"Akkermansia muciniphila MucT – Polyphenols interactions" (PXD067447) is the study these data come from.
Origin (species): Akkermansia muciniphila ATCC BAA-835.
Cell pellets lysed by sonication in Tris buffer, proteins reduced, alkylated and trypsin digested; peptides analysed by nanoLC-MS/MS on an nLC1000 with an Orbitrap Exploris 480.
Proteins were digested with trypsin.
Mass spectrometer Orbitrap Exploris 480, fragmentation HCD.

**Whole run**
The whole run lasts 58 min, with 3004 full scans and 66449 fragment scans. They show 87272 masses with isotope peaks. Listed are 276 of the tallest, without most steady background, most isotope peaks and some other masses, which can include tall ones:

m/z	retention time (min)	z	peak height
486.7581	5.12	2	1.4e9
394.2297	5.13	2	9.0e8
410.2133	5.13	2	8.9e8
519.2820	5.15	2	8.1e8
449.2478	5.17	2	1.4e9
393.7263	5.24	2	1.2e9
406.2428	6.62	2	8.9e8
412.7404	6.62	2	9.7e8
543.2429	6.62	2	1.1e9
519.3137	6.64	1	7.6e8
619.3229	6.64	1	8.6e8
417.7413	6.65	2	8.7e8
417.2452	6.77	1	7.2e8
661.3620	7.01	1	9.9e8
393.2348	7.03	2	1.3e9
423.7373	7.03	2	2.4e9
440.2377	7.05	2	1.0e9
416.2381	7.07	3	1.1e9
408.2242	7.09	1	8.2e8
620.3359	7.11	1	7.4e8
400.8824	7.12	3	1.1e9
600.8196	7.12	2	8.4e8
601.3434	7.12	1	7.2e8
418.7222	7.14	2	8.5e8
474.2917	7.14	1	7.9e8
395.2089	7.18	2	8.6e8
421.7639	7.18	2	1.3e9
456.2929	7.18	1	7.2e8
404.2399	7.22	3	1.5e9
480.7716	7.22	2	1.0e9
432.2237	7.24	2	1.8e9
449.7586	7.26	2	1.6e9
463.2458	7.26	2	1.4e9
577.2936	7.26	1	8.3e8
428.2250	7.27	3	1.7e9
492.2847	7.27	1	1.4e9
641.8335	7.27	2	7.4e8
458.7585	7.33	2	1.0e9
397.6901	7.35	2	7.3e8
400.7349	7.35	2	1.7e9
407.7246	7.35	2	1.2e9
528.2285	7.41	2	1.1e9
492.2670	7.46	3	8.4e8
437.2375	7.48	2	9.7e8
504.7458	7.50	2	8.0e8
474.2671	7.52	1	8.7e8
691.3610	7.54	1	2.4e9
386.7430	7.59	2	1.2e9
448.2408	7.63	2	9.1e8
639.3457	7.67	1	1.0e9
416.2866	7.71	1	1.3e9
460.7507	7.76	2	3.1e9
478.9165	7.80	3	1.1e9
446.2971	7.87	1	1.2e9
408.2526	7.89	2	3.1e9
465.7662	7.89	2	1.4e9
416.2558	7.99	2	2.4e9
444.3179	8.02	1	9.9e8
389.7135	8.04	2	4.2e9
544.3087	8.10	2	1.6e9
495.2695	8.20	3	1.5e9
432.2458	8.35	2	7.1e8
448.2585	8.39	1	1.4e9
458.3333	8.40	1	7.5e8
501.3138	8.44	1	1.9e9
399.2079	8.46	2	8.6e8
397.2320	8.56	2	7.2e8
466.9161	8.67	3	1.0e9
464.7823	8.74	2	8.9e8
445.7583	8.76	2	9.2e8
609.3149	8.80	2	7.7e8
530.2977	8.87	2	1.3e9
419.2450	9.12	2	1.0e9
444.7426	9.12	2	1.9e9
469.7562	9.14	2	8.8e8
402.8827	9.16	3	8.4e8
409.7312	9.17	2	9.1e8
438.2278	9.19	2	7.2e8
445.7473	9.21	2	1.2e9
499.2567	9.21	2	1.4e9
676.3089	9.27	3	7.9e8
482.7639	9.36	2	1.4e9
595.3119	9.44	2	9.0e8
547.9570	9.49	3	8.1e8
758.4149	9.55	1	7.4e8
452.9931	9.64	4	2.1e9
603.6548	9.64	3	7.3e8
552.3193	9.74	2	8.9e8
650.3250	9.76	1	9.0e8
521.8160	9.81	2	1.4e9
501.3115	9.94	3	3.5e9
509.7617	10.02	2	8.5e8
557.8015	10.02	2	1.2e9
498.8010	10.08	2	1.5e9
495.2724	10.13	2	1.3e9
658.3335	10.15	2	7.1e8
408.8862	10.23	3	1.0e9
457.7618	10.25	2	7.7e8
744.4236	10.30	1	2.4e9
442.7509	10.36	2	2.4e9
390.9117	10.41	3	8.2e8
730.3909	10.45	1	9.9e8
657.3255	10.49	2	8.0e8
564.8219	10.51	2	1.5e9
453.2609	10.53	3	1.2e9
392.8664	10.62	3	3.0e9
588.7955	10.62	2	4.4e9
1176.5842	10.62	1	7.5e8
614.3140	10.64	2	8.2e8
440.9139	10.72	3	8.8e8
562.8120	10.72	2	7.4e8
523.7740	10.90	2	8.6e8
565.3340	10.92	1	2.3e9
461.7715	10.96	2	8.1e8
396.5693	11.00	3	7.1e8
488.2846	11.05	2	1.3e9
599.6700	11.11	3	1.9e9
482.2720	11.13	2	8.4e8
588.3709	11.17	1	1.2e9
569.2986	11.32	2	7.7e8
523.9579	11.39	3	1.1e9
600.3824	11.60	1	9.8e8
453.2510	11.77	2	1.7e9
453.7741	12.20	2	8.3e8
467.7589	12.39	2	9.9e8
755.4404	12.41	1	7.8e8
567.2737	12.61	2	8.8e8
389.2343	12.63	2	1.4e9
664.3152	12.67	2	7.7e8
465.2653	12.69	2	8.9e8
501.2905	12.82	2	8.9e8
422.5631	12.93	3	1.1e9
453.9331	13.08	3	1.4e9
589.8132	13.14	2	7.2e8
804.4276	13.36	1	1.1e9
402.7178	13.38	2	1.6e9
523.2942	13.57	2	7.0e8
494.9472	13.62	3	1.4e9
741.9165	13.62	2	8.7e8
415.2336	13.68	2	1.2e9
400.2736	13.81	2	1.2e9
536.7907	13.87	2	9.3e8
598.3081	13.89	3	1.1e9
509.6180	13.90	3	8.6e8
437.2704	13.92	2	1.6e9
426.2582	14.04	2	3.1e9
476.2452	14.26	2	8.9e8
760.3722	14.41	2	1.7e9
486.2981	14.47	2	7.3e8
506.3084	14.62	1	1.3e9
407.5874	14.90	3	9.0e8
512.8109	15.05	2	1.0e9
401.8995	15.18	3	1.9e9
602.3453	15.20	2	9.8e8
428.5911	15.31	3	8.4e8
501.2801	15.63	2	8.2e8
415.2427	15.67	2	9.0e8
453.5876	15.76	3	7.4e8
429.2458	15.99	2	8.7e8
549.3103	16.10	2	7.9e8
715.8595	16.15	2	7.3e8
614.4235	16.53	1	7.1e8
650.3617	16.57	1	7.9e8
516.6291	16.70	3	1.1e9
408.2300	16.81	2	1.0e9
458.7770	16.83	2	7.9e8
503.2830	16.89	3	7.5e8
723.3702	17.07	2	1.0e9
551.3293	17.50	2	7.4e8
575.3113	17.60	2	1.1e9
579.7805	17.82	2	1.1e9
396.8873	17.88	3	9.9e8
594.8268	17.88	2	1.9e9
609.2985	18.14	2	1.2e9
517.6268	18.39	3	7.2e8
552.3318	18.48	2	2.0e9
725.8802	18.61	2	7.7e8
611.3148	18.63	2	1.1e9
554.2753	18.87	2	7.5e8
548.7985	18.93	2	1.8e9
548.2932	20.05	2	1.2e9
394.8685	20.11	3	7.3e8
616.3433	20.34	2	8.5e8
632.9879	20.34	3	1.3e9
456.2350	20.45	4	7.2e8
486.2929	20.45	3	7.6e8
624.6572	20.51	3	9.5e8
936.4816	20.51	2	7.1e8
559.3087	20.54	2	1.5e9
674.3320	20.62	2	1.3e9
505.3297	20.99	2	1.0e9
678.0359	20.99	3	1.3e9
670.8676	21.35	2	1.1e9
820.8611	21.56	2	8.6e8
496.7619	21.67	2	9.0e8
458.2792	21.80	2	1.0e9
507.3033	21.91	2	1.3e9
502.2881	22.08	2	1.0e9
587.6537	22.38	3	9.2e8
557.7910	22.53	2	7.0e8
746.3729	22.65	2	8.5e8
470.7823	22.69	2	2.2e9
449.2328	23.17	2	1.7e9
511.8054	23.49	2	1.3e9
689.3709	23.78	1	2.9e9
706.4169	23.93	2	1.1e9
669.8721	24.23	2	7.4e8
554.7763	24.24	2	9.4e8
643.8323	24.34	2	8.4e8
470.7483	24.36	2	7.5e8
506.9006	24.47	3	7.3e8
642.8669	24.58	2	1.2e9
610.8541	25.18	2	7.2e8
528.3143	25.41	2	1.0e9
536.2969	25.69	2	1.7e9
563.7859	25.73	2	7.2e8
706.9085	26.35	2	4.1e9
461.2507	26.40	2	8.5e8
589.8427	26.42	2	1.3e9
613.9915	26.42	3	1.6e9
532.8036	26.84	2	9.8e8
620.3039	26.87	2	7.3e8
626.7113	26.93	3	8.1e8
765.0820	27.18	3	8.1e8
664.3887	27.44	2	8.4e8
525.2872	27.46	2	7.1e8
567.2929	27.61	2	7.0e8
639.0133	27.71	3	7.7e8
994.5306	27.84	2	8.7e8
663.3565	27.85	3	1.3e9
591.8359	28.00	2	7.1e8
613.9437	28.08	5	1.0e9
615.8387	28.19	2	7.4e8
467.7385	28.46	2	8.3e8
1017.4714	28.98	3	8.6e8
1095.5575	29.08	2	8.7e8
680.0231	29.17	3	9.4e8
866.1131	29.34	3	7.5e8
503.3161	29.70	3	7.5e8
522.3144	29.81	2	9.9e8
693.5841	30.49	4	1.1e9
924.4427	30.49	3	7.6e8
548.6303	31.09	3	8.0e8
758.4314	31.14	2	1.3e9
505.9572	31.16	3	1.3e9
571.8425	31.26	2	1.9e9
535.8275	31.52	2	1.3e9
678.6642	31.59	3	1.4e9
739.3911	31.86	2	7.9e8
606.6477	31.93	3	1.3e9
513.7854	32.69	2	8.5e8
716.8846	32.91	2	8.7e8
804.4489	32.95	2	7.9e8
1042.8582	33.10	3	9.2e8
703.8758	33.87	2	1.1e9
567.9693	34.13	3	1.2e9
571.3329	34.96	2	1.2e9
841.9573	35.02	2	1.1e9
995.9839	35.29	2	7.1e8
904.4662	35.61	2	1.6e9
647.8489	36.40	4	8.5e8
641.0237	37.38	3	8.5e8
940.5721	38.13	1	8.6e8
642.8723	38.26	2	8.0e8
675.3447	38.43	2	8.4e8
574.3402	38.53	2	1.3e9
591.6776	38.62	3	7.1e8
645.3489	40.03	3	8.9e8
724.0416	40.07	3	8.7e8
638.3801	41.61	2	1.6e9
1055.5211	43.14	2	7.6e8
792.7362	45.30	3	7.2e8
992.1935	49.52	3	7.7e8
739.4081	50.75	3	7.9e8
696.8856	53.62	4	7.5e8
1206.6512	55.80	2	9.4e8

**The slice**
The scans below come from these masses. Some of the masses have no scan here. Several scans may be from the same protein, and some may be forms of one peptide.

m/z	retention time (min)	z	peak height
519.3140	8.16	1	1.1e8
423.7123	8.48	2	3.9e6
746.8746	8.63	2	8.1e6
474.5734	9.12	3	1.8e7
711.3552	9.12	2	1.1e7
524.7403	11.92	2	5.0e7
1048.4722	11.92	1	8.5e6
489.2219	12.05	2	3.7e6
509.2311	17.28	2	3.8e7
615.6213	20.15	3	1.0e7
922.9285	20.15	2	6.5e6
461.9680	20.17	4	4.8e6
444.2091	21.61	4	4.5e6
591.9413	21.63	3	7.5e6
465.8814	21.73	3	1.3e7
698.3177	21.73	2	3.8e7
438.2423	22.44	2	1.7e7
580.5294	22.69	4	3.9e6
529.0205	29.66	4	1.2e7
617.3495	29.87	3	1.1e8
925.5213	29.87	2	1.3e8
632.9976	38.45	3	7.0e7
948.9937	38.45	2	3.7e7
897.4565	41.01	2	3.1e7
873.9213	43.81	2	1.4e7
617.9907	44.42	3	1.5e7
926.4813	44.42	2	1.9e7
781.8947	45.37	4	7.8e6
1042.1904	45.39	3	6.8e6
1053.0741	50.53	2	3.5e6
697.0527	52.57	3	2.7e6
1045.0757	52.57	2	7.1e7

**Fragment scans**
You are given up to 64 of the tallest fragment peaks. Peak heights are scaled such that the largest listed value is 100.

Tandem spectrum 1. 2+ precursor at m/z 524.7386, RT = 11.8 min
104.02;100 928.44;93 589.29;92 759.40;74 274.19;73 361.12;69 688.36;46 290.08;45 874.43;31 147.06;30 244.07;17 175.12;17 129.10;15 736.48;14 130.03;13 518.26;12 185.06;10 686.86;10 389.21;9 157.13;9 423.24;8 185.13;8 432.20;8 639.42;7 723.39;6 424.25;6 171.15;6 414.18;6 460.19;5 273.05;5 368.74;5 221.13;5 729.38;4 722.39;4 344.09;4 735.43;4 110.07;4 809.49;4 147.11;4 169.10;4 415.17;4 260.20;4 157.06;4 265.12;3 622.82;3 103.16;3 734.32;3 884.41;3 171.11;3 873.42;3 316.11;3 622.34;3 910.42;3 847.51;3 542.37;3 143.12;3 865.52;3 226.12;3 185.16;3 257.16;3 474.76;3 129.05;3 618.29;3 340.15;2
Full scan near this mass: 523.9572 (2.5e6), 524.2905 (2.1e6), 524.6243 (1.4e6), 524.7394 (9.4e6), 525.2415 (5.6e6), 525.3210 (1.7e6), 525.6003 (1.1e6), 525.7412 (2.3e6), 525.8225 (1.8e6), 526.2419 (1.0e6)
Peak identities: y1 +R 175.12, y2 +V 274.19, y3 +D 389.21, y4 +E 518.26, y5 +A 589.29, y6 +V 688.36, y7 +A 759.40, y8 +D 874.43, b2 +C[Propionamide]D 290.08, b3 +A 361.12, b4 +V 460.19, y2-NH3 257.16, a1 147.06, internal AV-CO 143.12, internal AV 171.11
Suggested sequence: C[Propionamide]DAVAEDVR
Probability correct: 0.90
Protein: Saccharopine dehydrogenase (Amuc_0148, B2ULU8)

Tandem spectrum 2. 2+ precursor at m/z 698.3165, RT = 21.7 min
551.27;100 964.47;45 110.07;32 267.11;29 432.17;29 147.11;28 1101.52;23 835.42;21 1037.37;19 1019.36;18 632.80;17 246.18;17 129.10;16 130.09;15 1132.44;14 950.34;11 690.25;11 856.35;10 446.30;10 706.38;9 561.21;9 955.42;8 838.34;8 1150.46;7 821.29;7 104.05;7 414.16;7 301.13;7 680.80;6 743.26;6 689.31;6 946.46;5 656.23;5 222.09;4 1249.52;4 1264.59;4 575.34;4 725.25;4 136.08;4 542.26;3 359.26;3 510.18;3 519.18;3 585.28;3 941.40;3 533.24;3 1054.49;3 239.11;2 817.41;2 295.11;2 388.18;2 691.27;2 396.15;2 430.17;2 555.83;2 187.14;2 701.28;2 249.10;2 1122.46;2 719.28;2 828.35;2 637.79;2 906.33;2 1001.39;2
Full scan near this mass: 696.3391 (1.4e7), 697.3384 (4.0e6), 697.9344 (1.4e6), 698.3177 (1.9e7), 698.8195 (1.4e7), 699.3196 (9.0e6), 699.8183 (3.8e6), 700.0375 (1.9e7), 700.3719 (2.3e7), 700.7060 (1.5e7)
Peak identities: y1 +K 147.11, y2 +V 246.18, y3 +L 359.26, y4 +S 446.30, y5 +E 575.34, y6 +M 706.38, y7 +E 835.42, y8 +E 964.47, y9 +H 1101.52, y9^2 551.27, y10 +Y 1264.59, y10^2 632.80, b2 +MY 295.11, b3 +H 432.17, b4 +E 561.21, b5 +E 690.25, b6 +M 821.29, b7 +E 950.34, b8 +S 1037.37, b8^2 519.18, b9 +L 1150.46, b10 +V 1249.52, y1-H2O 129.10, y1-NH3 130.09, y7-H2O 817.41, y8-H2O 946.46, y9-H2O^2 542.26, b3-H2O 414.16, b8-H2O 1019.36, b8-H2O^2 510.18, b9-H2O 1132.44, a2 267.11, a9 1122.46, prec-H2O^2 689.31, internal YH 301.13, internal HEE 396.15, internal YHE 430.17, immonium M 104.05, immonium H 110.07, immonium Y 136.08
Suggested sequence: MYHEEMESLVK
Probability correct: 0.99
Protein: Saccharopine dehydrogenase (Amuc_0148, B2ULU8)

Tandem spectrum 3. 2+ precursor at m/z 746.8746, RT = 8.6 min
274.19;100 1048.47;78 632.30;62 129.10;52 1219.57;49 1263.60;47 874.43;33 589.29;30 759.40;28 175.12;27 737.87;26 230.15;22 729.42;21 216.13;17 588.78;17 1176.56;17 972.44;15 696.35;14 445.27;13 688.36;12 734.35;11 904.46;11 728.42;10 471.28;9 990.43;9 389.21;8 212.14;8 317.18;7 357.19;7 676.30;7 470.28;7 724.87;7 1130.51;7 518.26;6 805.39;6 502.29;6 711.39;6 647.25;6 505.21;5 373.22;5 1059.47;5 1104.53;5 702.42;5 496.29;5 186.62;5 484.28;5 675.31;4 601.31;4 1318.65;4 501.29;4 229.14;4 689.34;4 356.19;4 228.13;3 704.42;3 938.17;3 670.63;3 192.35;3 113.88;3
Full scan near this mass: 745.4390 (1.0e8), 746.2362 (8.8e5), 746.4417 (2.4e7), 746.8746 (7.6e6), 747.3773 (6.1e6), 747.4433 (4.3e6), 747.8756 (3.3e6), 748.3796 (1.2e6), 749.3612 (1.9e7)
Against scan 1, the neutral mass is about 444.27 Da heavier. Shared peaks include scan 1's y1, y2, y3, y4, y5, y6, y7 and y8. Moved by the same mass: scan 1's b2 to 734.35 (b6 here), b3 to 805.39 (b7 here), b4 to 904.46 (b8 here).
Peak identities: y1 +R 175.12, y2 +V 274.19, y3 +D 389.21, y4 +E 518.26, y5 +A 589.29, y6 +V 688.36, y7 +A 759.40, y8 +D 874.43, y9 +C[Propionamide] 1048.47, y10 +K 1176.56, y10^2 588.78, y11 +S 1263.60, y11^2 632.30, y12^2 +K 696.35, b2 +TK 230.15, b3 +S 317.18, b4 +K 445.27, b6 +C[Propionamide]D 734.35, b7 +A 805.39, b8 +V 904.46, b10 +AE 1104.53, b11 +D 1219.57, b12 +V 1318.65, b2-H2O 212.14, b5-H2O 601.31, prec-H2O^2 737.87, internal KS 216.13, internal SKC[Propionamide]D 505.21
Suggested sequence: TKSKC[Propionamide]DAVAEDVR
Probability correct: 0.90
Protein: Saccharopine dehydrogenase (Amuc_0148, B2ULU8)

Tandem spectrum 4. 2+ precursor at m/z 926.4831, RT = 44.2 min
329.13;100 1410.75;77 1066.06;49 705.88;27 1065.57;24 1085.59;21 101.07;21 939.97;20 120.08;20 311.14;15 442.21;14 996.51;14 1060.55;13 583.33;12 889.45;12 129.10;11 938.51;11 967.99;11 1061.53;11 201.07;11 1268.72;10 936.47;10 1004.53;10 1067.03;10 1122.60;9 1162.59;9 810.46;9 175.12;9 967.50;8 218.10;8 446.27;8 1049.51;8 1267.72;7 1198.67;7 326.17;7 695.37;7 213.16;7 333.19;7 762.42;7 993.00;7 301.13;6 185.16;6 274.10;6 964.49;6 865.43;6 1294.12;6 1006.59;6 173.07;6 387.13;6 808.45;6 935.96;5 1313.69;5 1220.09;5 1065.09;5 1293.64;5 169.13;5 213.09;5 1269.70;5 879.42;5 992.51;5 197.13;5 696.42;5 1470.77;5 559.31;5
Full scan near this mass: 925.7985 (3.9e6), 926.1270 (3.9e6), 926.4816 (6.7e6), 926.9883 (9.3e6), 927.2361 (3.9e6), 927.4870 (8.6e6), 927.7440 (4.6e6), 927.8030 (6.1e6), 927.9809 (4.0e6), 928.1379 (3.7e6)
Peak identities: y1 +R 175.12, y3 +AS 333.19, y4 +L 446.27, y5 +H 583.33, y6 +I 696.42, y7 +N 810.46, y8 +Q 938.51, y9 +F 1085.59, y10 +I 1198.67, y11 +D 1313.69, y12 +P 1410.75, y12^2 705.88, y13^2 +L 762.42, b2 +[Delta:H(2)C(2)]-CA 201.07, b3 +Q 329.13, b4 +L 442.21, a2 173.07, a3 301.13, internal PD 213.09, internal LPD 326.17, immonium Q 101.07, immonium F 120.08
Suggested sequence: [Delta:H(2)C(2)]-CAQLPDIFQNIHLASR
Probability correct: 0.85
Protein: Saccharopine dehydrogenase (Amuc_0148, B2ULU8)

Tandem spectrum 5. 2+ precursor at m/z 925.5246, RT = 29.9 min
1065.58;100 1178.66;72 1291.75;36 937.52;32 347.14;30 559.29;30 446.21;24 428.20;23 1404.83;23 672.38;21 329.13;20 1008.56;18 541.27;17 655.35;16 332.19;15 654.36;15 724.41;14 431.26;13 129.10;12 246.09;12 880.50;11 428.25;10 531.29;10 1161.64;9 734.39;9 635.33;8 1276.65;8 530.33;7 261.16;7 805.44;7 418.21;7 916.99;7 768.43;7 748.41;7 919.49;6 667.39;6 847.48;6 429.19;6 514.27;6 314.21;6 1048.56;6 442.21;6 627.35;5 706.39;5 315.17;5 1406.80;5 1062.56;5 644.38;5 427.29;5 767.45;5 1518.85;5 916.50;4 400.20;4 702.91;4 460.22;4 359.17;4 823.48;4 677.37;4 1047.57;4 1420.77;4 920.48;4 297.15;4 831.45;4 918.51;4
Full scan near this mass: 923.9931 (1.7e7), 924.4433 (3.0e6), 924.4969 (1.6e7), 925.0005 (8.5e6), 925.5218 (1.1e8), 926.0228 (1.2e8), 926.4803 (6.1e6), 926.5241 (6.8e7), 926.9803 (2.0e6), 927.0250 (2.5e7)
Peak identities: y2 +NK 261.16, y3 +A 332.19, y4 +V 431.26, y5 +V 530.33, y6 +H 667.39, y7 +G 724.41, y8 +V 823.48, y9 +G 880.50, y10 +G 937.52, y11 +A 1008.56, y12 +G 1065.58, y13 +I 1178.66, y14 +I 1291.75, y15 +L 1404.83, b2 +MN 246.09, b3 +T 347.14, b4 +V 446.21, b5 +L 559.29, b6 +I 672.38, b16 1518.85, y1-H2O 129.10, y3-NH3 315.17, y12-NH3 1048.56, y13-NH3 1161.64, b3-H2O 329.13, b4-H2O 428.20, b6-H2O 654.36, b6-NH3 655.35, b7-H2O 767.45, b7-NH3 768.43, a4 418.21, a5 531.29, a6 644.38, internal TVL 314.21, internal TVLI 427.29, internal NTVL 428.25
Suggested sequence: MNTVLIIGAGGVGHVVANK
Probability correct: 0.99
Protein: Saccharopine dehydrogenase (Amuc_0148, B2ULU8)

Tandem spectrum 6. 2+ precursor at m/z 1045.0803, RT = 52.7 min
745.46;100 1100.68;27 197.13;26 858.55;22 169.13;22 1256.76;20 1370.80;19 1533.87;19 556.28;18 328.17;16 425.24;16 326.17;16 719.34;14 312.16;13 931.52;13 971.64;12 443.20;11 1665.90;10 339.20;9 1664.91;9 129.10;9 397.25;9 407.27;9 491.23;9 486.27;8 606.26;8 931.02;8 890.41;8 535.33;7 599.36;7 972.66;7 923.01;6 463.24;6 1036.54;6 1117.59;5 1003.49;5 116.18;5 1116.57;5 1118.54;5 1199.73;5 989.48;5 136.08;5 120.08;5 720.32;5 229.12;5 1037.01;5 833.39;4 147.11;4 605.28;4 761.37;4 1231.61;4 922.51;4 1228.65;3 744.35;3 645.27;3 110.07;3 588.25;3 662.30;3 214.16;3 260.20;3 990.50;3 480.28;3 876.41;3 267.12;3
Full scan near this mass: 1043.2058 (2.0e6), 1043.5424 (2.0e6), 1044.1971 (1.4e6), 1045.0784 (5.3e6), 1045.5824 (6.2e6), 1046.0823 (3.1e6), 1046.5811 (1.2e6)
Peak identities: y1 +K 147.11, y2 +L 260.20, y3 +F 407.27, y4 +Q 535.33, y6 +PL 745.46, y7 +I 858.55, y8 +I 971.64, y9 +E 1100.68, y10 +V 1199.73, y11 +G 1256.76, y12 +N 1370.80, y13 +Y 1533.87, y14 +M 1664.91, y16^2 +PV 931.02, b2 +ID 229.12, b3 +P 326.17, b4 +V 425.24, b5 +M 556.28, b6 +Y 719.34, b7 +N 833.39, b8 +G 890.41, b9 +V 989.48, b10 +E 1118.54, b11 +I 1231.61, y1-H2O 129.10, y16-NH3^2 922.51, a4 397.25, internal PV-CO 169.13, internal PV 197.13, internal DPV 312.16, internal PVM 328.17, internal PLQ 339.20, internal DPVM 443.20, internal PLQF 486.27, internal PVMY 491.23, internal PLQFL 599.36, internal PVMYN 605.28, internal PVMYNG 662.30, immonium F 120.08, immonium Y 136.08, y16-NH3^2 iso1 923.01, y16^2 iso1 931.52
Suggested sequence: IDPVMYNGVEIIPLQFLK
Probability correct: 0.90
Protein: Saccharopine dehydrogenase (Amuc_0148, B2ULU8)

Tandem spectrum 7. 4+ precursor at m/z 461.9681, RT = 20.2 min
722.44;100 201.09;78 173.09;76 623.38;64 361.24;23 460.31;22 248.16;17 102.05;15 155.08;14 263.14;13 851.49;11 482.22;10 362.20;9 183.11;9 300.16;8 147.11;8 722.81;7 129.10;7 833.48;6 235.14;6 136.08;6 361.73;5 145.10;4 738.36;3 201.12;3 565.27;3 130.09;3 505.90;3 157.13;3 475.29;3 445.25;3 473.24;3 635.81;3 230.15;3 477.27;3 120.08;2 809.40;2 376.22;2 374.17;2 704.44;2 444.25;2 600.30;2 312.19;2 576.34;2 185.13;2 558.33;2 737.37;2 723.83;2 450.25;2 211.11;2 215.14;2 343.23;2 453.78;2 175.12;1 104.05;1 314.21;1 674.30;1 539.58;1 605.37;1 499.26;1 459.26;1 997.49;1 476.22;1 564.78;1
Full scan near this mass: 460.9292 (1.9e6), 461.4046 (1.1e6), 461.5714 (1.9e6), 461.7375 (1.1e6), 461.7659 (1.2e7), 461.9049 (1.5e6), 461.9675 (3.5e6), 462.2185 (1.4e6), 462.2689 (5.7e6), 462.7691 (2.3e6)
Peak identities: y1 +R 175.12, y4 +GAF 450.25, y5 +D 565.27, y10^2 674.30, y11^3 +P 482.22, y12^3 +A 505.90, y13^3 +T 539.58, b2-H2O 211.11, a1 102.05, a2 201.12, immonium F 120.08
Suggested sequence: EVTAPC[Propionamide]RHWEDGAFR
Probability correct: 0.35
Protein: Saccharopine dehydrogenase (Amuc_0148, B2ULU8), if the peptide is right

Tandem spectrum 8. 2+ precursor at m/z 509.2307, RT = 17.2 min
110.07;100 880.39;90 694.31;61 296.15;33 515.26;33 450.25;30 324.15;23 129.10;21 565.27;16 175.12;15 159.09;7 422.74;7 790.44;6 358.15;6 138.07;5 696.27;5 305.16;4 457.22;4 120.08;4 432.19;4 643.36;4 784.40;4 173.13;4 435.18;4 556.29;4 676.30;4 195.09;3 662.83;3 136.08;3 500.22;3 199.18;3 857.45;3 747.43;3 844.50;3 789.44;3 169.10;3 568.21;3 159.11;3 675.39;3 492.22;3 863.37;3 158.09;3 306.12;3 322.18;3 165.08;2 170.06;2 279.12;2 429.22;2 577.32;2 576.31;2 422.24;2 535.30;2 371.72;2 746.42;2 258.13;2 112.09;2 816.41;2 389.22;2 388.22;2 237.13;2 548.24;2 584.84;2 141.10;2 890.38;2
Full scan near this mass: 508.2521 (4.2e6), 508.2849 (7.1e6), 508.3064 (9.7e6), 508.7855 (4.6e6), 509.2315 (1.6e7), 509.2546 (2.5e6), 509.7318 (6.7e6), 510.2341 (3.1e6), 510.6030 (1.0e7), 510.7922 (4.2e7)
Peak identities: y1 +R 175.12, y2 +F 322.18, y4 +GA 450.25, y5 +D 565.27, y6 +E 694.31, y7 +W 880.39, b2 +HW 324.15, b4 +ED 568.21, b6 +GA 696.27, y1-NH3 158.09, y2-NH3 305.16, y5-NH3 548.24, y6-H2O 676.30, y7-NH3 863.37, y7-NH3^2 432.19, b3-H2O 435.18, a2 296.15, prec-H2O^2 500.22, immonium H 110.07, immonium R-NH3 112.09, immonium F 120.08, immonium W 159.09
Suggested sequence: HWEDGAFR
Probability correct: 0.99
Protein: Saccharopine dehydrogenase (Amuc_0148, B2ULU8)

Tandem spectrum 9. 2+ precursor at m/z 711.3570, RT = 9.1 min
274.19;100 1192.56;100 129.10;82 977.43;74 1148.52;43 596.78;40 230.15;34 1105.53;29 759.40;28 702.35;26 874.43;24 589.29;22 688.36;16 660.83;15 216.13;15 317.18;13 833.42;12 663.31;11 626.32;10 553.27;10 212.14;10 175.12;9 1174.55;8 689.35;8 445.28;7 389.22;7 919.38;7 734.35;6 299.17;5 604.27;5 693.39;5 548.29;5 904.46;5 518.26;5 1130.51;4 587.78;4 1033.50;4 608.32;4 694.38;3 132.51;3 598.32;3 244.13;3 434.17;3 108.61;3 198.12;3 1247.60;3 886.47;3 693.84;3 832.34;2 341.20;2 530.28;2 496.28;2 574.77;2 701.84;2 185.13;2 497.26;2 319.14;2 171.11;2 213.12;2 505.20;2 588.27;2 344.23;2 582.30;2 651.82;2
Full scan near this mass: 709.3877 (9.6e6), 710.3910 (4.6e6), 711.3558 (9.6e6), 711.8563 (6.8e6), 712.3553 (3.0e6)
Against scan 3, the neutral mass is about 71.04 Da lighter. Recurring here: scan 3's y1, y2, y3, y4, y5, y6, y7 and y8. Shifted by that mass: that scan's b6 to 663.31, b7 to 734.35, b8 to 833.42, b10 to 1033.50, b11 to 1148.52.
Peak identities: y1 +R 175.12, y2 +V 274.19, y3 +D 389.22, y4 +E 518.26, y5 +A 589.29, y6 +V 688.36, y7 +A 759.40, y8 +D 874.43, y9 +C 977.43, y10 +K 1105.53, y10^2 553.27, y11 +S 1192.56, y11^2 596.78, y12^2 +K 660.83, b2 +TK 230.15, b3 +S 317.18, b4 +K 445.28, b5 +C 548.29, b6 +D 663.31, b7 +A 734.35, b8 +V 833.42, b9 +A 904.46, b10 +E 1033.50, b11 +D 1148.52, b11^2 574.77, b12 +V 1247.60, y11-H2O 1174.55, y11-H2O^2 587.78, y11-NH3^2 588.27, y12-H2O^2 651.82, b2-H2O 212.14, b2-NH3 213.12, b3-H2O 299.17, b5-H2O 530.28, b11-H2O 1130.51, prec-H2O^2 702.35, internal AV 171.11, internal KS-H2O 198.12, internal KS 216.13, internal SKC 319.14, internal KSK 344.23, internal SKCD 434.17
Suggested sequence: TKSKCDAVAEDVR
Probability correct: 0.99
Protein: Saccharopine dehydrogenase (Amuc_0148, B2ULU8)

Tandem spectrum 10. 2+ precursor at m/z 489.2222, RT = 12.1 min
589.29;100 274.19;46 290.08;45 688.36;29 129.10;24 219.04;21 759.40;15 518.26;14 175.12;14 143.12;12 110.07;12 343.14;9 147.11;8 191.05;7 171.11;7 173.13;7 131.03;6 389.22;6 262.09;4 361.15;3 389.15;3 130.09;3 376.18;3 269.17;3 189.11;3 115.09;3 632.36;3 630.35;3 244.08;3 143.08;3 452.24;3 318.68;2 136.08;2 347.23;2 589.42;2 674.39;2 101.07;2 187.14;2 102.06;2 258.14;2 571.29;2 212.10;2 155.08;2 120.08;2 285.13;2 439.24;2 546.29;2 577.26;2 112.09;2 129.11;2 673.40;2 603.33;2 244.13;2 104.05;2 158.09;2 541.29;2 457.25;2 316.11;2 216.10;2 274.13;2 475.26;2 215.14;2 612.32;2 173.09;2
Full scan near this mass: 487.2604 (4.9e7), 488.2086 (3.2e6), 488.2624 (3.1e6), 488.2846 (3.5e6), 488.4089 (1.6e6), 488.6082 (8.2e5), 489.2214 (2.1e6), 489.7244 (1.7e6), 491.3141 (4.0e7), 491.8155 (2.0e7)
Relative to scan 1, the neutral mass is about 71.03 Da lighter. Shared peaks include that scan's y1, y2, y3, y4, y5, y6 and y7. Shifted by that mass: that scan's b2 to 219.04, b3 to 290.08, b4 to 389.15.
Peak identities: y1 +R 175.12, y2 +V 274.19, y3 +D 389.22, y4 +E 518.26, y5 +A 589.29, y6 +V 688.36, y7 +A 759.40, b2 +CD 219.04, b3 +A 290.08, b4 +V 389.15, y1-NH3 158.09, y5-H2O 571.29, a2 191.05, a3 262.09, a4 361.15, internal AV-CO 143.12, internal AV 171.11, internal AED 316.11, immonium E 102.06, immonium R-NH3 112.09, immonium R 129.11
Suggested sequence: CDAVAEDVR
Probability correct: 0.99
Protein: Saccharopine dehydrogenase (Amuc_0148, B2ULU8)

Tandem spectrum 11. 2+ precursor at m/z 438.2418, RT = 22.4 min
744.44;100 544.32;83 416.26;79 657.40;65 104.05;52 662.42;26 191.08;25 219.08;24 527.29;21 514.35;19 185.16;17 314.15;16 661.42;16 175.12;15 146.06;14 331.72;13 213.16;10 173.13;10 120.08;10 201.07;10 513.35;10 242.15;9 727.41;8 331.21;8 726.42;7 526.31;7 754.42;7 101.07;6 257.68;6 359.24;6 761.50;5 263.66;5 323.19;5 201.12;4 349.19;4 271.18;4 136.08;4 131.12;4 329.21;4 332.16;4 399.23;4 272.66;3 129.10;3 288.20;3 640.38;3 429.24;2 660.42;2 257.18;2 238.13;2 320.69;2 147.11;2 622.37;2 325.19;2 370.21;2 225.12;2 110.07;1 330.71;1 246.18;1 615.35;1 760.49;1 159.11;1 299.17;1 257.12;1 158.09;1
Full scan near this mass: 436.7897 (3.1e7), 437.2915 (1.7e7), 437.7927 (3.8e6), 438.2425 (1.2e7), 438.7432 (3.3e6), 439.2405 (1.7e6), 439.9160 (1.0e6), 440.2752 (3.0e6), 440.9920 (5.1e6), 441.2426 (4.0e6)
Peak identities: y1 +R 175.12, y2 +L 288.20, y3 +A 359.24, y4 +G 416.26, y5 +Q 544.32, y5^2 272.66, y6 +L 657.40, y7 +S 744.44, b2 +MS 219.08, b3 +L 332.16, y1-NH3 158.09, y2-NH3 271.18, y4-NH3 399.23, y5-NH3 527.29, y6-NH3 640.38, y6-NH3^2 320.69, y7-H2O 726.42, y7-NH3 727.41, b2-H2O 201.07, b3-H2O 314.15, a2 191.08, prec-H2O^2 429.24, internal SL-CO 173.13, internal SL 201.12, internal LQ 242.15, internal QGA 257.12, internal LQG 299.17, internal LQGA 370.21, immonium Q 101.07, immonium M 104.05
Suggested sequence: MSLQGALR
Probability correct: 0.99
Protein: Protein serine/threonine phosphatase (Amuc_0797, B2UQ96)

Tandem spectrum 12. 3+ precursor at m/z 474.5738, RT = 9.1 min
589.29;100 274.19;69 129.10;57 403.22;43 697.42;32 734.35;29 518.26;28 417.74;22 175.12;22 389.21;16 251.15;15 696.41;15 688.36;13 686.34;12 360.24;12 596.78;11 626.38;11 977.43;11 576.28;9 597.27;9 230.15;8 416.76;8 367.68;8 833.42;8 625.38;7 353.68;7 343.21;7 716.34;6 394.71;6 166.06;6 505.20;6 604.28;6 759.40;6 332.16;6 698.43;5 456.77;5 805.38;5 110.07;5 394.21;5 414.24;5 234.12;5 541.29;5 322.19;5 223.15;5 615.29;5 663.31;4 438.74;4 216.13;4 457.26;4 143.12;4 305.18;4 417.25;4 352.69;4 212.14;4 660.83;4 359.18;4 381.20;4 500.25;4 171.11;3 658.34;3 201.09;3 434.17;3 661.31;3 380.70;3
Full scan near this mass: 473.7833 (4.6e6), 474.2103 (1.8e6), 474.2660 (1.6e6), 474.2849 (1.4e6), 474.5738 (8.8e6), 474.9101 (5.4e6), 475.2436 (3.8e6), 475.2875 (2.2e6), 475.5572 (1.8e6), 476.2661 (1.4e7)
The same neutral mass as scan 9, in a different charge state and at about the same time. Recurring here: that scan's y3, y4, y5, y6, y7, y9, y11^2 and y12^2.
Peak identities: y1 +R 175.12, y2 +V 274.19, y3 +D 389.21, y4 +E 518.26, y5 +A 589.29, y6 +V 688.36, y7 +A 759.40, y9 +CD 977.43, y11^2 +SK 596.78, y12^2 +K 660.83, b2 +TK 230.15, b6 663.31, b6^2 332.16, b7 +A 734.35, b7^2 367.68, b8 +V 833.42, y4-H2O 500.25, b2-H2O 212.14, b7-H2O 716.34, b12-H2O^2 615.29, internal AV-CO 143.12, internal AV 171.11, internal AE 201.09, internal KS 216.13, internal SKCD 434.17
Suggested sequence: TKSKCDAVAEDVR
Probability correct: 0.99
Protein: Saccharopine dehydrogenase (Amuc_0148, B2ULU8)

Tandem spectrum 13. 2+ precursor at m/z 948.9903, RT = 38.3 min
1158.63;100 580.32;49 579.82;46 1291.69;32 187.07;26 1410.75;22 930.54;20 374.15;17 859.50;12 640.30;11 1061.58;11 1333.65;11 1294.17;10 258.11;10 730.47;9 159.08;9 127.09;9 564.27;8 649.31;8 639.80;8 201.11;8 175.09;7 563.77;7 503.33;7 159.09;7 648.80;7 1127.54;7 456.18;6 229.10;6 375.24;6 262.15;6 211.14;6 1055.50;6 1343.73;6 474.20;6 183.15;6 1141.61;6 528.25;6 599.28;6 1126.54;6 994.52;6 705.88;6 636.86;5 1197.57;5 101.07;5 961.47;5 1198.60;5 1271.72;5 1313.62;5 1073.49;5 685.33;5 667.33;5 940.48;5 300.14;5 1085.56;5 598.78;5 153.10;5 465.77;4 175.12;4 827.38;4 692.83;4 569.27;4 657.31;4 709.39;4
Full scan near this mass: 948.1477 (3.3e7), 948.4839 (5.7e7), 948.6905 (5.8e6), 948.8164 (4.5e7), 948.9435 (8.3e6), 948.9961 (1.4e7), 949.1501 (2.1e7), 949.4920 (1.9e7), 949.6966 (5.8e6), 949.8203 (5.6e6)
Peak identities: y1 +R 175.12, y2 +S 262.15, y12 1410.75, y12^2 705.88, b3 +C[Propionamide]AQ 374.15, prec-NH3^2 940.48, immonium Q 101.07
Suggested sequence: C[Propionamide]AQLPDIFQNIHLASR
Probability correct: 0.40
Protein: Saccharopine dehydrogenase (Amuc_0148, B2ULU8), if the peptide is right

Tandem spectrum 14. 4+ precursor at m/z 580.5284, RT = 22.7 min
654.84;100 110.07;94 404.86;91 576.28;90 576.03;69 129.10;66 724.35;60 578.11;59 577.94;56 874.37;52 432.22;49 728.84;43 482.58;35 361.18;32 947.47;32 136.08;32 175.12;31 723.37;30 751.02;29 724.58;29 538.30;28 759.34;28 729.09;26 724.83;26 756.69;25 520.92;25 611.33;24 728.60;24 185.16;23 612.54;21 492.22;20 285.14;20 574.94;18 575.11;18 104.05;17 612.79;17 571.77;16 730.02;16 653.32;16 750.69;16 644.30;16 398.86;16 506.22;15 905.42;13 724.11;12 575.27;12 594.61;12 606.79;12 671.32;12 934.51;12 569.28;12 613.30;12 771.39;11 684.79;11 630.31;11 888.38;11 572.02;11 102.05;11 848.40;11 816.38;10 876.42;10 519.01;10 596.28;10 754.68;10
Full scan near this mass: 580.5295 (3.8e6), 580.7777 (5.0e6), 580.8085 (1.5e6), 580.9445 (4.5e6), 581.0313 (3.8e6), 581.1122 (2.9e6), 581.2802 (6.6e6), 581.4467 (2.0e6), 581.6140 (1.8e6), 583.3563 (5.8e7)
Peak identities: y1 +R 175.12, y4 +SLY 538.30, y5 +D 653.32, y10^2 611.33, y11^2 +S 654.84, y12^2 +H 723.37, y12^3 482.58, y13^3 +D 520.92, y17^4 519.01, y18^3 +D 730.02, b5 630.31, b6 +E 759.34, b7 +D 874.37, b8^2 +H 506.22, b15^3 594.61, b11-NH3^2 684.79, prec-H2O^4 576.03, prec-NH3^4 576.28, immonium E 102.05, immonium M 104.05, immonium H 110.07, immonium Y 136.08
Suggested sequence: MDRLNEDHSMRPIADSLYR
Probability correct: 0.99
Protein: Protein serine/threonine phosphatase (Amuc_0797, B2UQ96)

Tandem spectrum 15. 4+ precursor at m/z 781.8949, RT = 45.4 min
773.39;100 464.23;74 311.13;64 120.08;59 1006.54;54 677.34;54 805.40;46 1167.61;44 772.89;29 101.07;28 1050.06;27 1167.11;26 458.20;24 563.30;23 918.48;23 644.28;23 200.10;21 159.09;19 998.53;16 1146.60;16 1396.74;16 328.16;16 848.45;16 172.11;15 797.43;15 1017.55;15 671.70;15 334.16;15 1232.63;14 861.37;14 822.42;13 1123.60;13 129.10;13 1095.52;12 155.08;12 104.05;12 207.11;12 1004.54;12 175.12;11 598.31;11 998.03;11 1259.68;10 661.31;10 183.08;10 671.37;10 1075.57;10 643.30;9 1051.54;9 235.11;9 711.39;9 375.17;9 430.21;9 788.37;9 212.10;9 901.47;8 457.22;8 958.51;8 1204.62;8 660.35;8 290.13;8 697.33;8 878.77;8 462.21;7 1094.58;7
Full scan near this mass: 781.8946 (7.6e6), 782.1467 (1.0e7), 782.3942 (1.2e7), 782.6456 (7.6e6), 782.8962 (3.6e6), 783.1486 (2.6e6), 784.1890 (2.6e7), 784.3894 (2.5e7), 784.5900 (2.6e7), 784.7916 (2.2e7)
Peak identities: y1 +R 175.12, y4 +GMT 464.23, y5 +V 563.30, y6 +N 677.34, y7 +Q 805.40, y8 +L 918.48, y9 +V 1017.55, y10 +E 1146.60, y11 +L 1259.68, y12 +H 1396.74, y17^2 1006.54, y17^3 671.37, y18^2 +S 1050.06, y19^2 +F 1123.60, y20^2 +S 1167.11, y21^2 +M 1232.63, b2 +QA 200.10, b3 +Q 328.16, b5 +FW 661.31, y7-NH3 788.37, y17-NH3^2 998.03, b2-NH3 183.08, b3-NH3 311.13, b4-H2O 457.22, b4-NH3 458.20, b5-H2O 643.30, b5-NH3 644.28, b7-H2O 861.37, b18-NH3^2 1095.52, a1 101.07, a2 172.11, internal SF-CO 207.11, internal PN 212.10, internal SF 235.11, internal FW 334.16, internal PNY 375.17, immonium M 104.05, immonium F 120.08, immonium W 159.09, y17^3 iso1 671.70, y17-NH3^2 iso1 998.53, y20^2 iso1 1167.61
Suggested sequence: QAQFWMSFSPNYLKHLEVLQNVGMTR
Probability correct: 0.99
Protein: Saccharopine dehydrogenase (Amuc_0148, B2ULU8)

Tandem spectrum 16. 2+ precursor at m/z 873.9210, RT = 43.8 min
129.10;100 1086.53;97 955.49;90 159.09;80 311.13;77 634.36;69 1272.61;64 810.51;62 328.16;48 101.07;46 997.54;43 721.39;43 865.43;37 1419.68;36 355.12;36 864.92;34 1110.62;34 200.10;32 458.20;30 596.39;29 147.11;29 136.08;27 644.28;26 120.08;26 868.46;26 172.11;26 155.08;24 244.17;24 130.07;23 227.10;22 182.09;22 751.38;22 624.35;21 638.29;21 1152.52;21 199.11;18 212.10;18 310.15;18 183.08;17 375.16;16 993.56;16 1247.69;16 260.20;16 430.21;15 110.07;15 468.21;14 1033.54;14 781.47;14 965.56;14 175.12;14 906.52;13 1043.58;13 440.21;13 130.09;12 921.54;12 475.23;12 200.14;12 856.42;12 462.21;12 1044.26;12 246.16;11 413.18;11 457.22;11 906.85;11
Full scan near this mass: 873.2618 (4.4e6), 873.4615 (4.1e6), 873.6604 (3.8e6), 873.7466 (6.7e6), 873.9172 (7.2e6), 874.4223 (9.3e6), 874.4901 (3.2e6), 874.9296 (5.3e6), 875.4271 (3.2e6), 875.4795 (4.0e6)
Peak identities: y1 +K 147.11, y2 +L 260.20, y5 +PNY 634.36, y6 +S 721.39, y7 +F 868.46, y8 +S 955.49, y9 +M 1086.53, y10 +W 1272.61, y11 +F 1419.68, b2 +QA 200.10, b3 +Q 328.16, b4 +F 475.23, y1-H2O 129.10, y1-NH3 130.09, b2-H2O 182.09, b2-NH3 183.08, b3-H2O 310.15, b3-NH3 311.13, b4-H2O 457.22, b4-NH3 458.20, b5-NH3 644.28, a1 101.07, a2 172.11, prec-H2O^2 864.92, internal PN 212.10, internal PNY 375.16, immonium F 120.08, immonium Y 136.08, immonium W 159.09
Suggested sequence: QAQFWMSFSPNYLK
Probability correct: 0.99
Protein: Saccharopine dehydrogenase (Amuc_0148, B2ULU8)

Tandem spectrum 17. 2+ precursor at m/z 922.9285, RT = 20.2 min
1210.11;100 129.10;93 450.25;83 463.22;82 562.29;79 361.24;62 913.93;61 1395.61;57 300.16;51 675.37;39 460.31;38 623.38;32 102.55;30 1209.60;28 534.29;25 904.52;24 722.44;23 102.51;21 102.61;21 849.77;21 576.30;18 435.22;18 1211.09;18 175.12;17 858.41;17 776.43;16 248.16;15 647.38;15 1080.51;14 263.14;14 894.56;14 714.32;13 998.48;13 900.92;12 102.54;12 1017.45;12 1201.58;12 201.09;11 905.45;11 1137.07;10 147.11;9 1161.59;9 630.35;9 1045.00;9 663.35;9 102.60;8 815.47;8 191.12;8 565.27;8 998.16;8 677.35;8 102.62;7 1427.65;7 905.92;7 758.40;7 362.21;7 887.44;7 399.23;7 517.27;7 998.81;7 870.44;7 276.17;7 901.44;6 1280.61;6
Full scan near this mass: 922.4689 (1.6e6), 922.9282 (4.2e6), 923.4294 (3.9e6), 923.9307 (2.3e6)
Peak identities: y1 +R 175.12, y4 +GAF 450.25, y5 +D 565.27, y8 +HWE 1017.45, y14^2 858.41, b11 1395.61, y11-NH3^2 714.32, prec-H2O^2 913.93
Suggested sequence: EVTAPC[Propionamide]RHWEDGAFR
Probability correct: 0.30
Protein: Saccharopine dehydrogenase (Amuc_0148, B2ULU8), if the peptide is right

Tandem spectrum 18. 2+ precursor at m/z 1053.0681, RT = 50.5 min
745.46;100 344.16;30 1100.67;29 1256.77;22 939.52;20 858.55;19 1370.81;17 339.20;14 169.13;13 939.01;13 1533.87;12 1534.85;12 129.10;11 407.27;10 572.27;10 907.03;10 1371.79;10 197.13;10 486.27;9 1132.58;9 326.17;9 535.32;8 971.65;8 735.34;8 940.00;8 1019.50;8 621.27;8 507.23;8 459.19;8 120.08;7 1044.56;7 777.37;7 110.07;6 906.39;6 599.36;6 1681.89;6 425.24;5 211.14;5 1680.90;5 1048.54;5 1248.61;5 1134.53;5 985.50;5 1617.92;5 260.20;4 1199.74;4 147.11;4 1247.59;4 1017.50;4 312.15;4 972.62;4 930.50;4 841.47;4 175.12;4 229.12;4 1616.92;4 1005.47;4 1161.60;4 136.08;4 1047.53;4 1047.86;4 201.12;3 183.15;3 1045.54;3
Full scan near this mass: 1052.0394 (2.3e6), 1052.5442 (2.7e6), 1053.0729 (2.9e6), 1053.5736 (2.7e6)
Against scan 6, this peptide measures about 15.98 Da heavier. Shared peaks include scan 6's y6, y7, y8, y9, y10, y11, y12 and y13. Moved by the same mass: scan 6's b6 to 735.34, b8 to 906.39, b9 to 1005.47, b10 to 1134.53, b11 to 1247.59.
Peak identities: y1 +K 147.11, y2 +L 260.20, y3 +F 407.27, y4 +Q 535.32, y6 +PL 745.46, y7 +I 858.55, y8 +I 971.65, y9 +E 1100.67, y10 +V 1199.74, y11 +G 1256.77, y12 +N 1370.81, y13 +Y 1533.87, y14 +M[Oxidation] 1680.90, y16^2 +PV 939.01, b2 +ID 229.12, b3 +P 326.17, b4 +V 425.24, b5 +M[Oxidation] 572.27, b6 +Y 735.34, b8 +NG 906.39, b9 +V 1005.47, b10 +E 1134.53, b11 +I 1247.59, y1-H2O 129.10, y16-NH3^2 930.50, a2 201.12, prec-NH3^2 1044.56, internal PV-CO 169.13, internal IP-CO 183.15, internal PV 197.13, internal IP 211.14, internal DPV 312.15, internal PLQ 339.20, internal PVM[Oxidation] 344.16, internal DPVM[Oxidation] 459.19, internal PLQF 486.27, internal PVM[Oxidation]Y 507.23, internal PVM[Oxidation]YN 621.27, immonium F 120.08, immonium Y 136.08, y16^2 iso1 939.52
Suggested sequence: IDPVM[Oxidation]YNGVEIIPLQFLK
Probability correct: 0.99
Protein: Saccharopine dehydrogenase (Amuc_0148, B2ULU8)

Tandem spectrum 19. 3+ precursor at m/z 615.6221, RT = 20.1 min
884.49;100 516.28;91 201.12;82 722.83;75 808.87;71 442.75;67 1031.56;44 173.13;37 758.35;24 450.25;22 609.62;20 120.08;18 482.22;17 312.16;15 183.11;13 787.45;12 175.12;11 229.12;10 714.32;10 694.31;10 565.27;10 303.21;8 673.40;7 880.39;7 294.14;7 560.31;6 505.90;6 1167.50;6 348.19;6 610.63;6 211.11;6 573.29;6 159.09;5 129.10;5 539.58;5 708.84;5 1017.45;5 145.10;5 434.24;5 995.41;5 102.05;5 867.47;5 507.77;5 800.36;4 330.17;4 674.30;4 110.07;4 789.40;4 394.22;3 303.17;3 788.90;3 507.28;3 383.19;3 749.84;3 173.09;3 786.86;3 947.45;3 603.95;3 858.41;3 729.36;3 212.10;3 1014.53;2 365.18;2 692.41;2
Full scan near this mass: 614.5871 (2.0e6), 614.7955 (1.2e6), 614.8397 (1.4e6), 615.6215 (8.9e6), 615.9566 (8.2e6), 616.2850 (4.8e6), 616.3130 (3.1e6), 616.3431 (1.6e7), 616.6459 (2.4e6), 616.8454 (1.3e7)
Against scan 8, this peptide measures about 827.40 Da heavier. Recurring here: scan 8's y1, y4, y5, y6 and y7.
Peak identities: y1 +R 175.12, y4 +GAF 450.25, y5 +D 565.27, y6 +E 694.31, y7 +W 880.39, y8 +H 1017.45, y10^2 +C[Propionamide]R 674.30, y11^2 +P 722.83, y12^2 +A 758.35, y12^3 505.90, y13^2 +T 808.87, y13^3 539.58, y14^2 +V 858.41, b2 +EV 229.12, b3 +T 330.17, y11-NH3^2 714.32, y12-NH3^2 749.84, y13-NH3^2 800.36, b2-H2O 211.11, b3-H2O 312.16, b4-H2O 383.19, b8-H2O 947.45, a1 102.05, a2 201.12, prec-H2O^3 609.62, internal TA-CO 145.10, internal TA 173.09, immonium H 110.07, immonium F 120.08, immonium W 159.09
Suggested sequence: EVTAPC[Propionamide]RHWEDGAFR
Probability correct: 0.75
Protein: Saccharopine dehydrogenase (Amuc_0148, B2ULU8), if the peptide is right

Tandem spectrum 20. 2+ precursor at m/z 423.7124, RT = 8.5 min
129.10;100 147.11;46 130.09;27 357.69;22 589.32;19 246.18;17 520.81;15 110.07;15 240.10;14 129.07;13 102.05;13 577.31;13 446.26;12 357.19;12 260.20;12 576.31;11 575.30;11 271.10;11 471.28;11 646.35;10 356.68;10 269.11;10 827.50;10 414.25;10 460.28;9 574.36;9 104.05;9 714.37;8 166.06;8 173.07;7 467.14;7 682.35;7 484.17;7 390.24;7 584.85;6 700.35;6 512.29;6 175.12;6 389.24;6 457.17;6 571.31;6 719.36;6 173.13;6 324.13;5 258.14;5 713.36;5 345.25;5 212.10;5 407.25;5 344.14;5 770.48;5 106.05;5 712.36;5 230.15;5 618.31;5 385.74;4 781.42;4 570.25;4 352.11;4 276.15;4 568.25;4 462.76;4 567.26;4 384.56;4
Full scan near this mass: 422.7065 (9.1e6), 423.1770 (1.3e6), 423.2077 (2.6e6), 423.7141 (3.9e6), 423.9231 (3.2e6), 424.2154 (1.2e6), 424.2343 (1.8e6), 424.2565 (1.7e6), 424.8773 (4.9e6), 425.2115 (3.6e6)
Peak identities: y1 +K 147.11, y2 +V 246.18, y3 +V 345.25, y4 +D 460.28, y5 +E 589.32, y1-H2O 129.10, y1-NH3 130.09, y5-H2O 571.31, y6-NH3 700.35, b2-H2O 240.10, b4-H2O 484.17, a1 102.05, internal EDV 344.14
Suggested sequence: EQEDVVK
Probability correct: 0.99
Protein: Protein serine/threonine phosphatase (Amuc_0797, B2UQ96)
Further peaks fit a co-eluting peptide: TKVNGPVKGELK (3+, m/z 423.92): b2 230.15, y2 260.20, y3 389.24, y4 446.26, y5 574.36, y7 770.48, y8 827.50

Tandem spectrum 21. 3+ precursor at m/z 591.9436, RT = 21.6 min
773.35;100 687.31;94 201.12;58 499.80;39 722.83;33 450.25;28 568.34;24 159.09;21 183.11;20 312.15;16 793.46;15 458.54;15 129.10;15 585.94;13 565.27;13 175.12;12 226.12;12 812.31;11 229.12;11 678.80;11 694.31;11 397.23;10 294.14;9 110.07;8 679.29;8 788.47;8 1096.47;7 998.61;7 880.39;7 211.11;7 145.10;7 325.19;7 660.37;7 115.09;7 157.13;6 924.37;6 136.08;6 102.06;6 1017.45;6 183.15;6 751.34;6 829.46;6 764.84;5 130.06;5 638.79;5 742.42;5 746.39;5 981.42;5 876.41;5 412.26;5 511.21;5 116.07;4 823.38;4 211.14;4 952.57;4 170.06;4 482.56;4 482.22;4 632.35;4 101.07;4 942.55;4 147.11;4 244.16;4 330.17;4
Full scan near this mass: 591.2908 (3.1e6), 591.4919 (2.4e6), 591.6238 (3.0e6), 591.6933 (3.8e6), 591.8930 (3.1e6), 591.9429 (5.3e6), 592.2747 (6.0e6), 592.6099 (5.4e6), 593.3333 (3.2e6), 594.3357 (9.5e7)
Compared with scan 8, the neutral mass is about 756.36 Da heavier. Shared peaks include that scan's y1, y4, y5, y6 and y7.
Peak identities: y1 +R 175.12, y4 +GAF 450.25, y5 +D 565.27, y6 +E 694.31, y7 +W 880.39, y8 +H 1017.45, y10^2 +CR 638.79, y11^2 +P 687.31, y12^2 +A 722.83, y12^3 482.22, y13^2 +T 773.35, b2 +EV 229.12, b3 +T 330.17, y11-NH3^2 678.80, y13-NH3^2 764.84, b2-H2O 211.11, b3-H2O 312.15, b8-H2O 876.41, a1 102.06, a2 201.12, prec-H2O^3 585.94, immonium H 110.07, immonium W 159.09, y12^3 iso1 482.56
Suggested sequence: EVTAPCRHWEDGAFR
Probability correct: 0.99
Protein: Saccharopine dehydrogenase (Amuc_0148, B2ULU8)

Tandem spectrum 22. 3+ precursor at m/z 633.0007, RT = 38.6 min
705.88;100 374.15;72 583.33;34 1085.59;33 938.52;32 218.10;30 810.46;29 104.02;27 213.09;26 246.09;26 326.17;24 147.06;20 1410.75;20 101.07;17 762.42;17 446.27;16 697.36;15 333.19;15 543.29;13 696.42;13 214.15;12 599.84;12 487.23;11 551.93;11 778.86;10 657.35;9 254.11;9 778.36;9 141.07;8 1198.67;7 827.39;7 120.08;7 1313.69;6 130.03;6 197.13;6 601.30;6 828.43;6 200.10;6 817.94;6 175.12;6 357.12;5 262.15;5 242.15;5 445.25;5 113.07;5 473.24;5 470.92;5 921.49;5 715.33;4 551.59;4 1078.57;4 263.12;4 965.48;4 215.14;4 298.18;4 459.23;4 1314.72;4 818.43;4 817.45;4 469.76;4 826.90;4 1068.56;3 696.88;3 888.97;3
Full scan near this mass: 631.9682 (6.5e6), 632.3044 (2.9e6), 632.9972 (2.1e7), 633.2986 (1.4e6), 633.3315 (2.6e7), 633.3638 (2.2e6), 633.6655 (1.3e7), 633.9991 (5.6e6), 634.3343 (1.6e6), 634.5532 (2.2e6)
Against scan 4, the neutral mass is about 45.03 Da heavier. Shared peaks include scan 4's y7, y8, y9, y10, y11, y12, y12^2 and y13^2. Shifted by that mass: scan 4's b2 to 246.09, b3 to 374.15, b4 to 487.23.
Peak identities: y1 +R 175.12, y2 +S 262.15, y3 +A 333.19, y4 +L 446.27, y5 +H 583.33, y6 +I 696.42, y7 +N 810.46, y8 +Q 938.52, y8^2 469.76, y9 +F 1085.59, y9^2 543.29, y10 +I 1198.67, y10^2 599.84, y11 +D 1313.69, y11^2 657.35, y12 +P 1410.75, y12^2 705.88, y13^2 +L 762.42, b2 +C[Propionamide]A 246.09, b3 +Q 374.15, b4 +L 487.23, y8-NH3 921.49, y9-NH3 1068.56, y12-H2O^2 696.88, y12-NH3^2 697.36, y14-H2O^2 817.45, y14-NH3^2 817.94, b3-NH3 357.12, a1 147.06, a2 218.10, internal AQ 200.10, internal PD 213.09, internal QL-CO 214.15, internal QL 242.15, internal LPD 326.17, internal PDIFQ 601.30, immonium Q 101.07, immonium F 120.08
Suggested sequence: C[Propionamide]AQLPDIFQNIHLASR
Probability correct: 0.70
Protein: Saccharopine dehydrogenase (Amuc_0148, B2ULU8), if the peptide is right

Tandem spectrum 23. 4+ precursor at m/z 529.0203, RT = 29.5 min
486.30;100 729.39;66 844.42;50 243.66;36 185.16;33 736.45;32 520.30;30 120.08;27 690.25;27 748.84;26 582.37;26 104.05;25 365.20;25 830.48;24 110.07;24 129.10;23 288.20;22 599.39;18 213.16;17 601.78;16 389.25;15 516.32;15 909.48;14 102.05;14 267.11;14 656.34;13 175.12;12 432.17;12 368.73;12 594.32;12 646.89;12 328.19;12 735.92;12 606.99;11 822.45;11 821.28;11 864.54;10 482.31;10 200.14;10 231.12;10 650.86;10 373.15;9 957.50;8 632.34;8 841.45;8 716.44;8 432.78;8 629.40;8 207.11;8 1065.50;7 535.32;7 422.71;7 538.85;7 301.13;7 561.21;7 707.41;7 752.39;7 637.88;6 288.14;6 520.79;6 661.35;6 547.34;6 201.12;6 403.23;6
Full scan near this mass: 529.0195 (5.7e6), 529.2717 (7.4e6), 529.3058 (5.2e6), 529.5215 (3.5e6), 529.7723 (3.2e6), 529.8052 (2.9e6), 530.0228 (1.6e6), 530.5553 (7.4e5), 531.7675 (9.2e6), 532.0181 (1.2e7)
Against scan 2, the neutral mass is about 717.43 Da heavier. The peaks in common include that scan's b3, b4 and b5. Shifted by that mass: scan 2's y1 to 864.54 (y7 here).
Peak identities: y1 +R 175.12, y2 +I 288.20, y3 +T 389.25, y4 +P 486.30, y4^2 243.66, y5 +I 599.39, y6 +H 736.45, y6^2 368.73, y7 +K 864.54, y7^2 432.78, y8^2 +V 482.31, y9^2 +L 538.85, y10^2 +S 582.37, y11^2 +E 646.89, y14^2 +EEM 841.45, y15^3 +H 606.99, y16^3 +Y 661.35, b3 +MYH 432.17, b4 +E 561.21, b5 +E 690.25, y11-H2O^2 637.88, b12-H2O^2 748.84, a2 267.11, internal LV-CO 185.16, internal SL 201.12, internal LV 213.16, internal YH 301.13, immonium E 102.05, immonium M 104.05, immonium H 110.07
Suggested sequence: MYHEEMESLVKHIPTIR
Probability correct: 0.99
Protein: Saccharopine dehydrogenase (Amuc_0148, B2ULU8)
Further peaks fit a co-eluting peptide: QVNSILDLR (2+, m/z 529.31): y3 403.23, y4 516.32, y5 629.40, y7 830.48

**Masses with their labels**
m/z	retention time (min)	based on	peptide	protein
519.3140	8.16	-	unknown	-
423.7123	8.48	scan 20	EQEDVVK	Protein serine/threonine phosphatase (B2UQ96)
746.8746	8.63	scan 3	TKSKC[Propionamide]DAVAEDVR	Saccharopine dehydrogenase (B2ULU8)
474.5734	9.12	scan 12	TKSKCDAVAEDVR	Saccharopine dehydrogenase (B2ULU8)
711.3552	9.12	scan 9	TKSKCDAVAEDVR	Saccharopine dehydrogenase (B2ULU8)
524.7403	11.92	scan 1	C[Propionamide]DAVAEDVR	Saccharopine dehydrogenase (B2ULU8)
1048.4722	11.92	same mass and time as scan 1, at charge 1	C[Propionamide]DAVAEDVR	Saccharopine dehydrogenase (B2ULU8)
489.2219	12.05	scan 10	CDAVAEDVR	Saccharopine dehydrogenase (B2ULU8)
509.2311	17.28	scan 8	HWEDGAFR	Saccharopine dehydrogenase (B2ULU8)
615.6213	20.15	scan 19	EVTAPC[Propionamide]RHWEDGAFR (uncertain)	Saccharopine dehydrogenase (B2ULU8), if the peptide is right
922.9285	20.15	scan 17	EVTAPC[Propionamide]RHWEDGAFR (only a guess)	Saccharopine dehydrogenase (B2ULU8), if the peptide is right
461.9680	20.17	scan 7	EVTAPC[Propionamide]RHWEDGAFR (only a guess)	Saccharopine dehydrogenase (B2ULU8), if the peptide is right
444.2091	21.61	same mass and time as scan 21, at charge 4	EVTAPCRHWEDGAFR	Saccharopine dehydrogenase (B2ULU8)
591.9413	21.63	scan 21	EVTAPCRHWEDGAFR	Saccharopine dehydrogenase (B2ULU8)
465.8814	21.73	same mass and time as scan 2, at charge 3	MYHEEMESLVK	Saccharopine dehydrogenase (B2ULU8)
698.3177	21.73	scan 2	MYHEEMESLVK	Saccharopine dehydrogenase (B2ULU8)
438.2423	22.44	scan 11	MSLQGALR	Protein serine/threonine phosphatase (B2UQ96)
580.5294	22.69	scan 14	MDRLNEDHSMRPIADSLYR	Protein serine/threonine phosphatase (B2UQ96)
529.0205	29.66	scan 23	MYHEEMESLVKHIPTIR	Saccharopine dehydrogenase (B2ULU8)
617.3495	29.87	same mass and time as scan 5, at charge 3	MNTVLIIGAGGVGHVVANK	Saccharopine dehydrogenase (B2ULU8)
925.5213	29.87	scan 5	MNTVLIIGAGGVGHVVANK	Saccharopine dehydrogenase (B2ULU8)
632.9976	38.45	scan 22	C[Propionamide]AQLPDIFQNIHLASR (uncertain)	Saccharopine dehydrogenase (B2ULU8), if the peptide is right
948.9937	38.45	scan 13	C[Propionamide]AQLPDIFQNIHLASR (only a guess)	Saccharopine dehydrogenase (B2ULU8), if the peptide is right
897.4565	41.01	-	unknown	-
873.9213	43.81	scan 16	QAQFWMSFSPNYLK	Saccharopine dehydrogenase (B2ULU8)
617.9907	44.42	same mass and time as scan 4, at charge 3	[Delta:H(2)C(2)]-CAQLPDIFQNIHLASR	Saccharopine dehydrogenase (B2ULU8)
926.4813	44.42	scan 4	[Delta:H(2)C(2)]-CAQLPDIFQNIHLASR	Saccharopine dehydrogenase (B2ULU8)
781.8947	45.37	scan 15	QAQFWMSFSPNYLKHLEVLQNVGMTR	Saccharopine dehydrogenase (B2ULU8)
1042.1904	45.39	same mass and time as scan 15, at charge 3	QAQFWMSFSPNYLKHLEVLQNVGMTR	Saccharopine dehydrogenase (B2ULU8)
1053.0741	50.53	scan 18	IDPVM[Oxidation]YNGVEIIPLQFLK	Saccharopine dehydrogenase (B2ULU8)
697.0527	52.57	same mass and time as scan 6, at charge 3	IDPVMYNGVEIIPLQFLK	Saccharopine dehydrogenase (B2ULU8)
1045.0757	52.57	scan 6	IDPVMYNGVEIIPLQFLK	Saccharopine dehydrogenase (B2ULU8)

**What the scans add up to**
- Scans 1, 2, 3, 4, 5, 6, 8, 9, 10, 12, 15, 16, 18, 21 and 23: 11 peptides of Saccharopine dehydrogenase (Amuc_0148, B2ULU8). These scans cover residues 1-48, 191-205 and 230-290 of its 409 residues. Scans 7, 13, 17, 19 and 22 may belong here too.
- Scans 11, 14 and 20: 3 peptides of Protein serine/threonine phosphatase (Amuc_0797, B2UQ96). These scans cover residues 22-28, 133-151 and 155-162 of its 261 residues.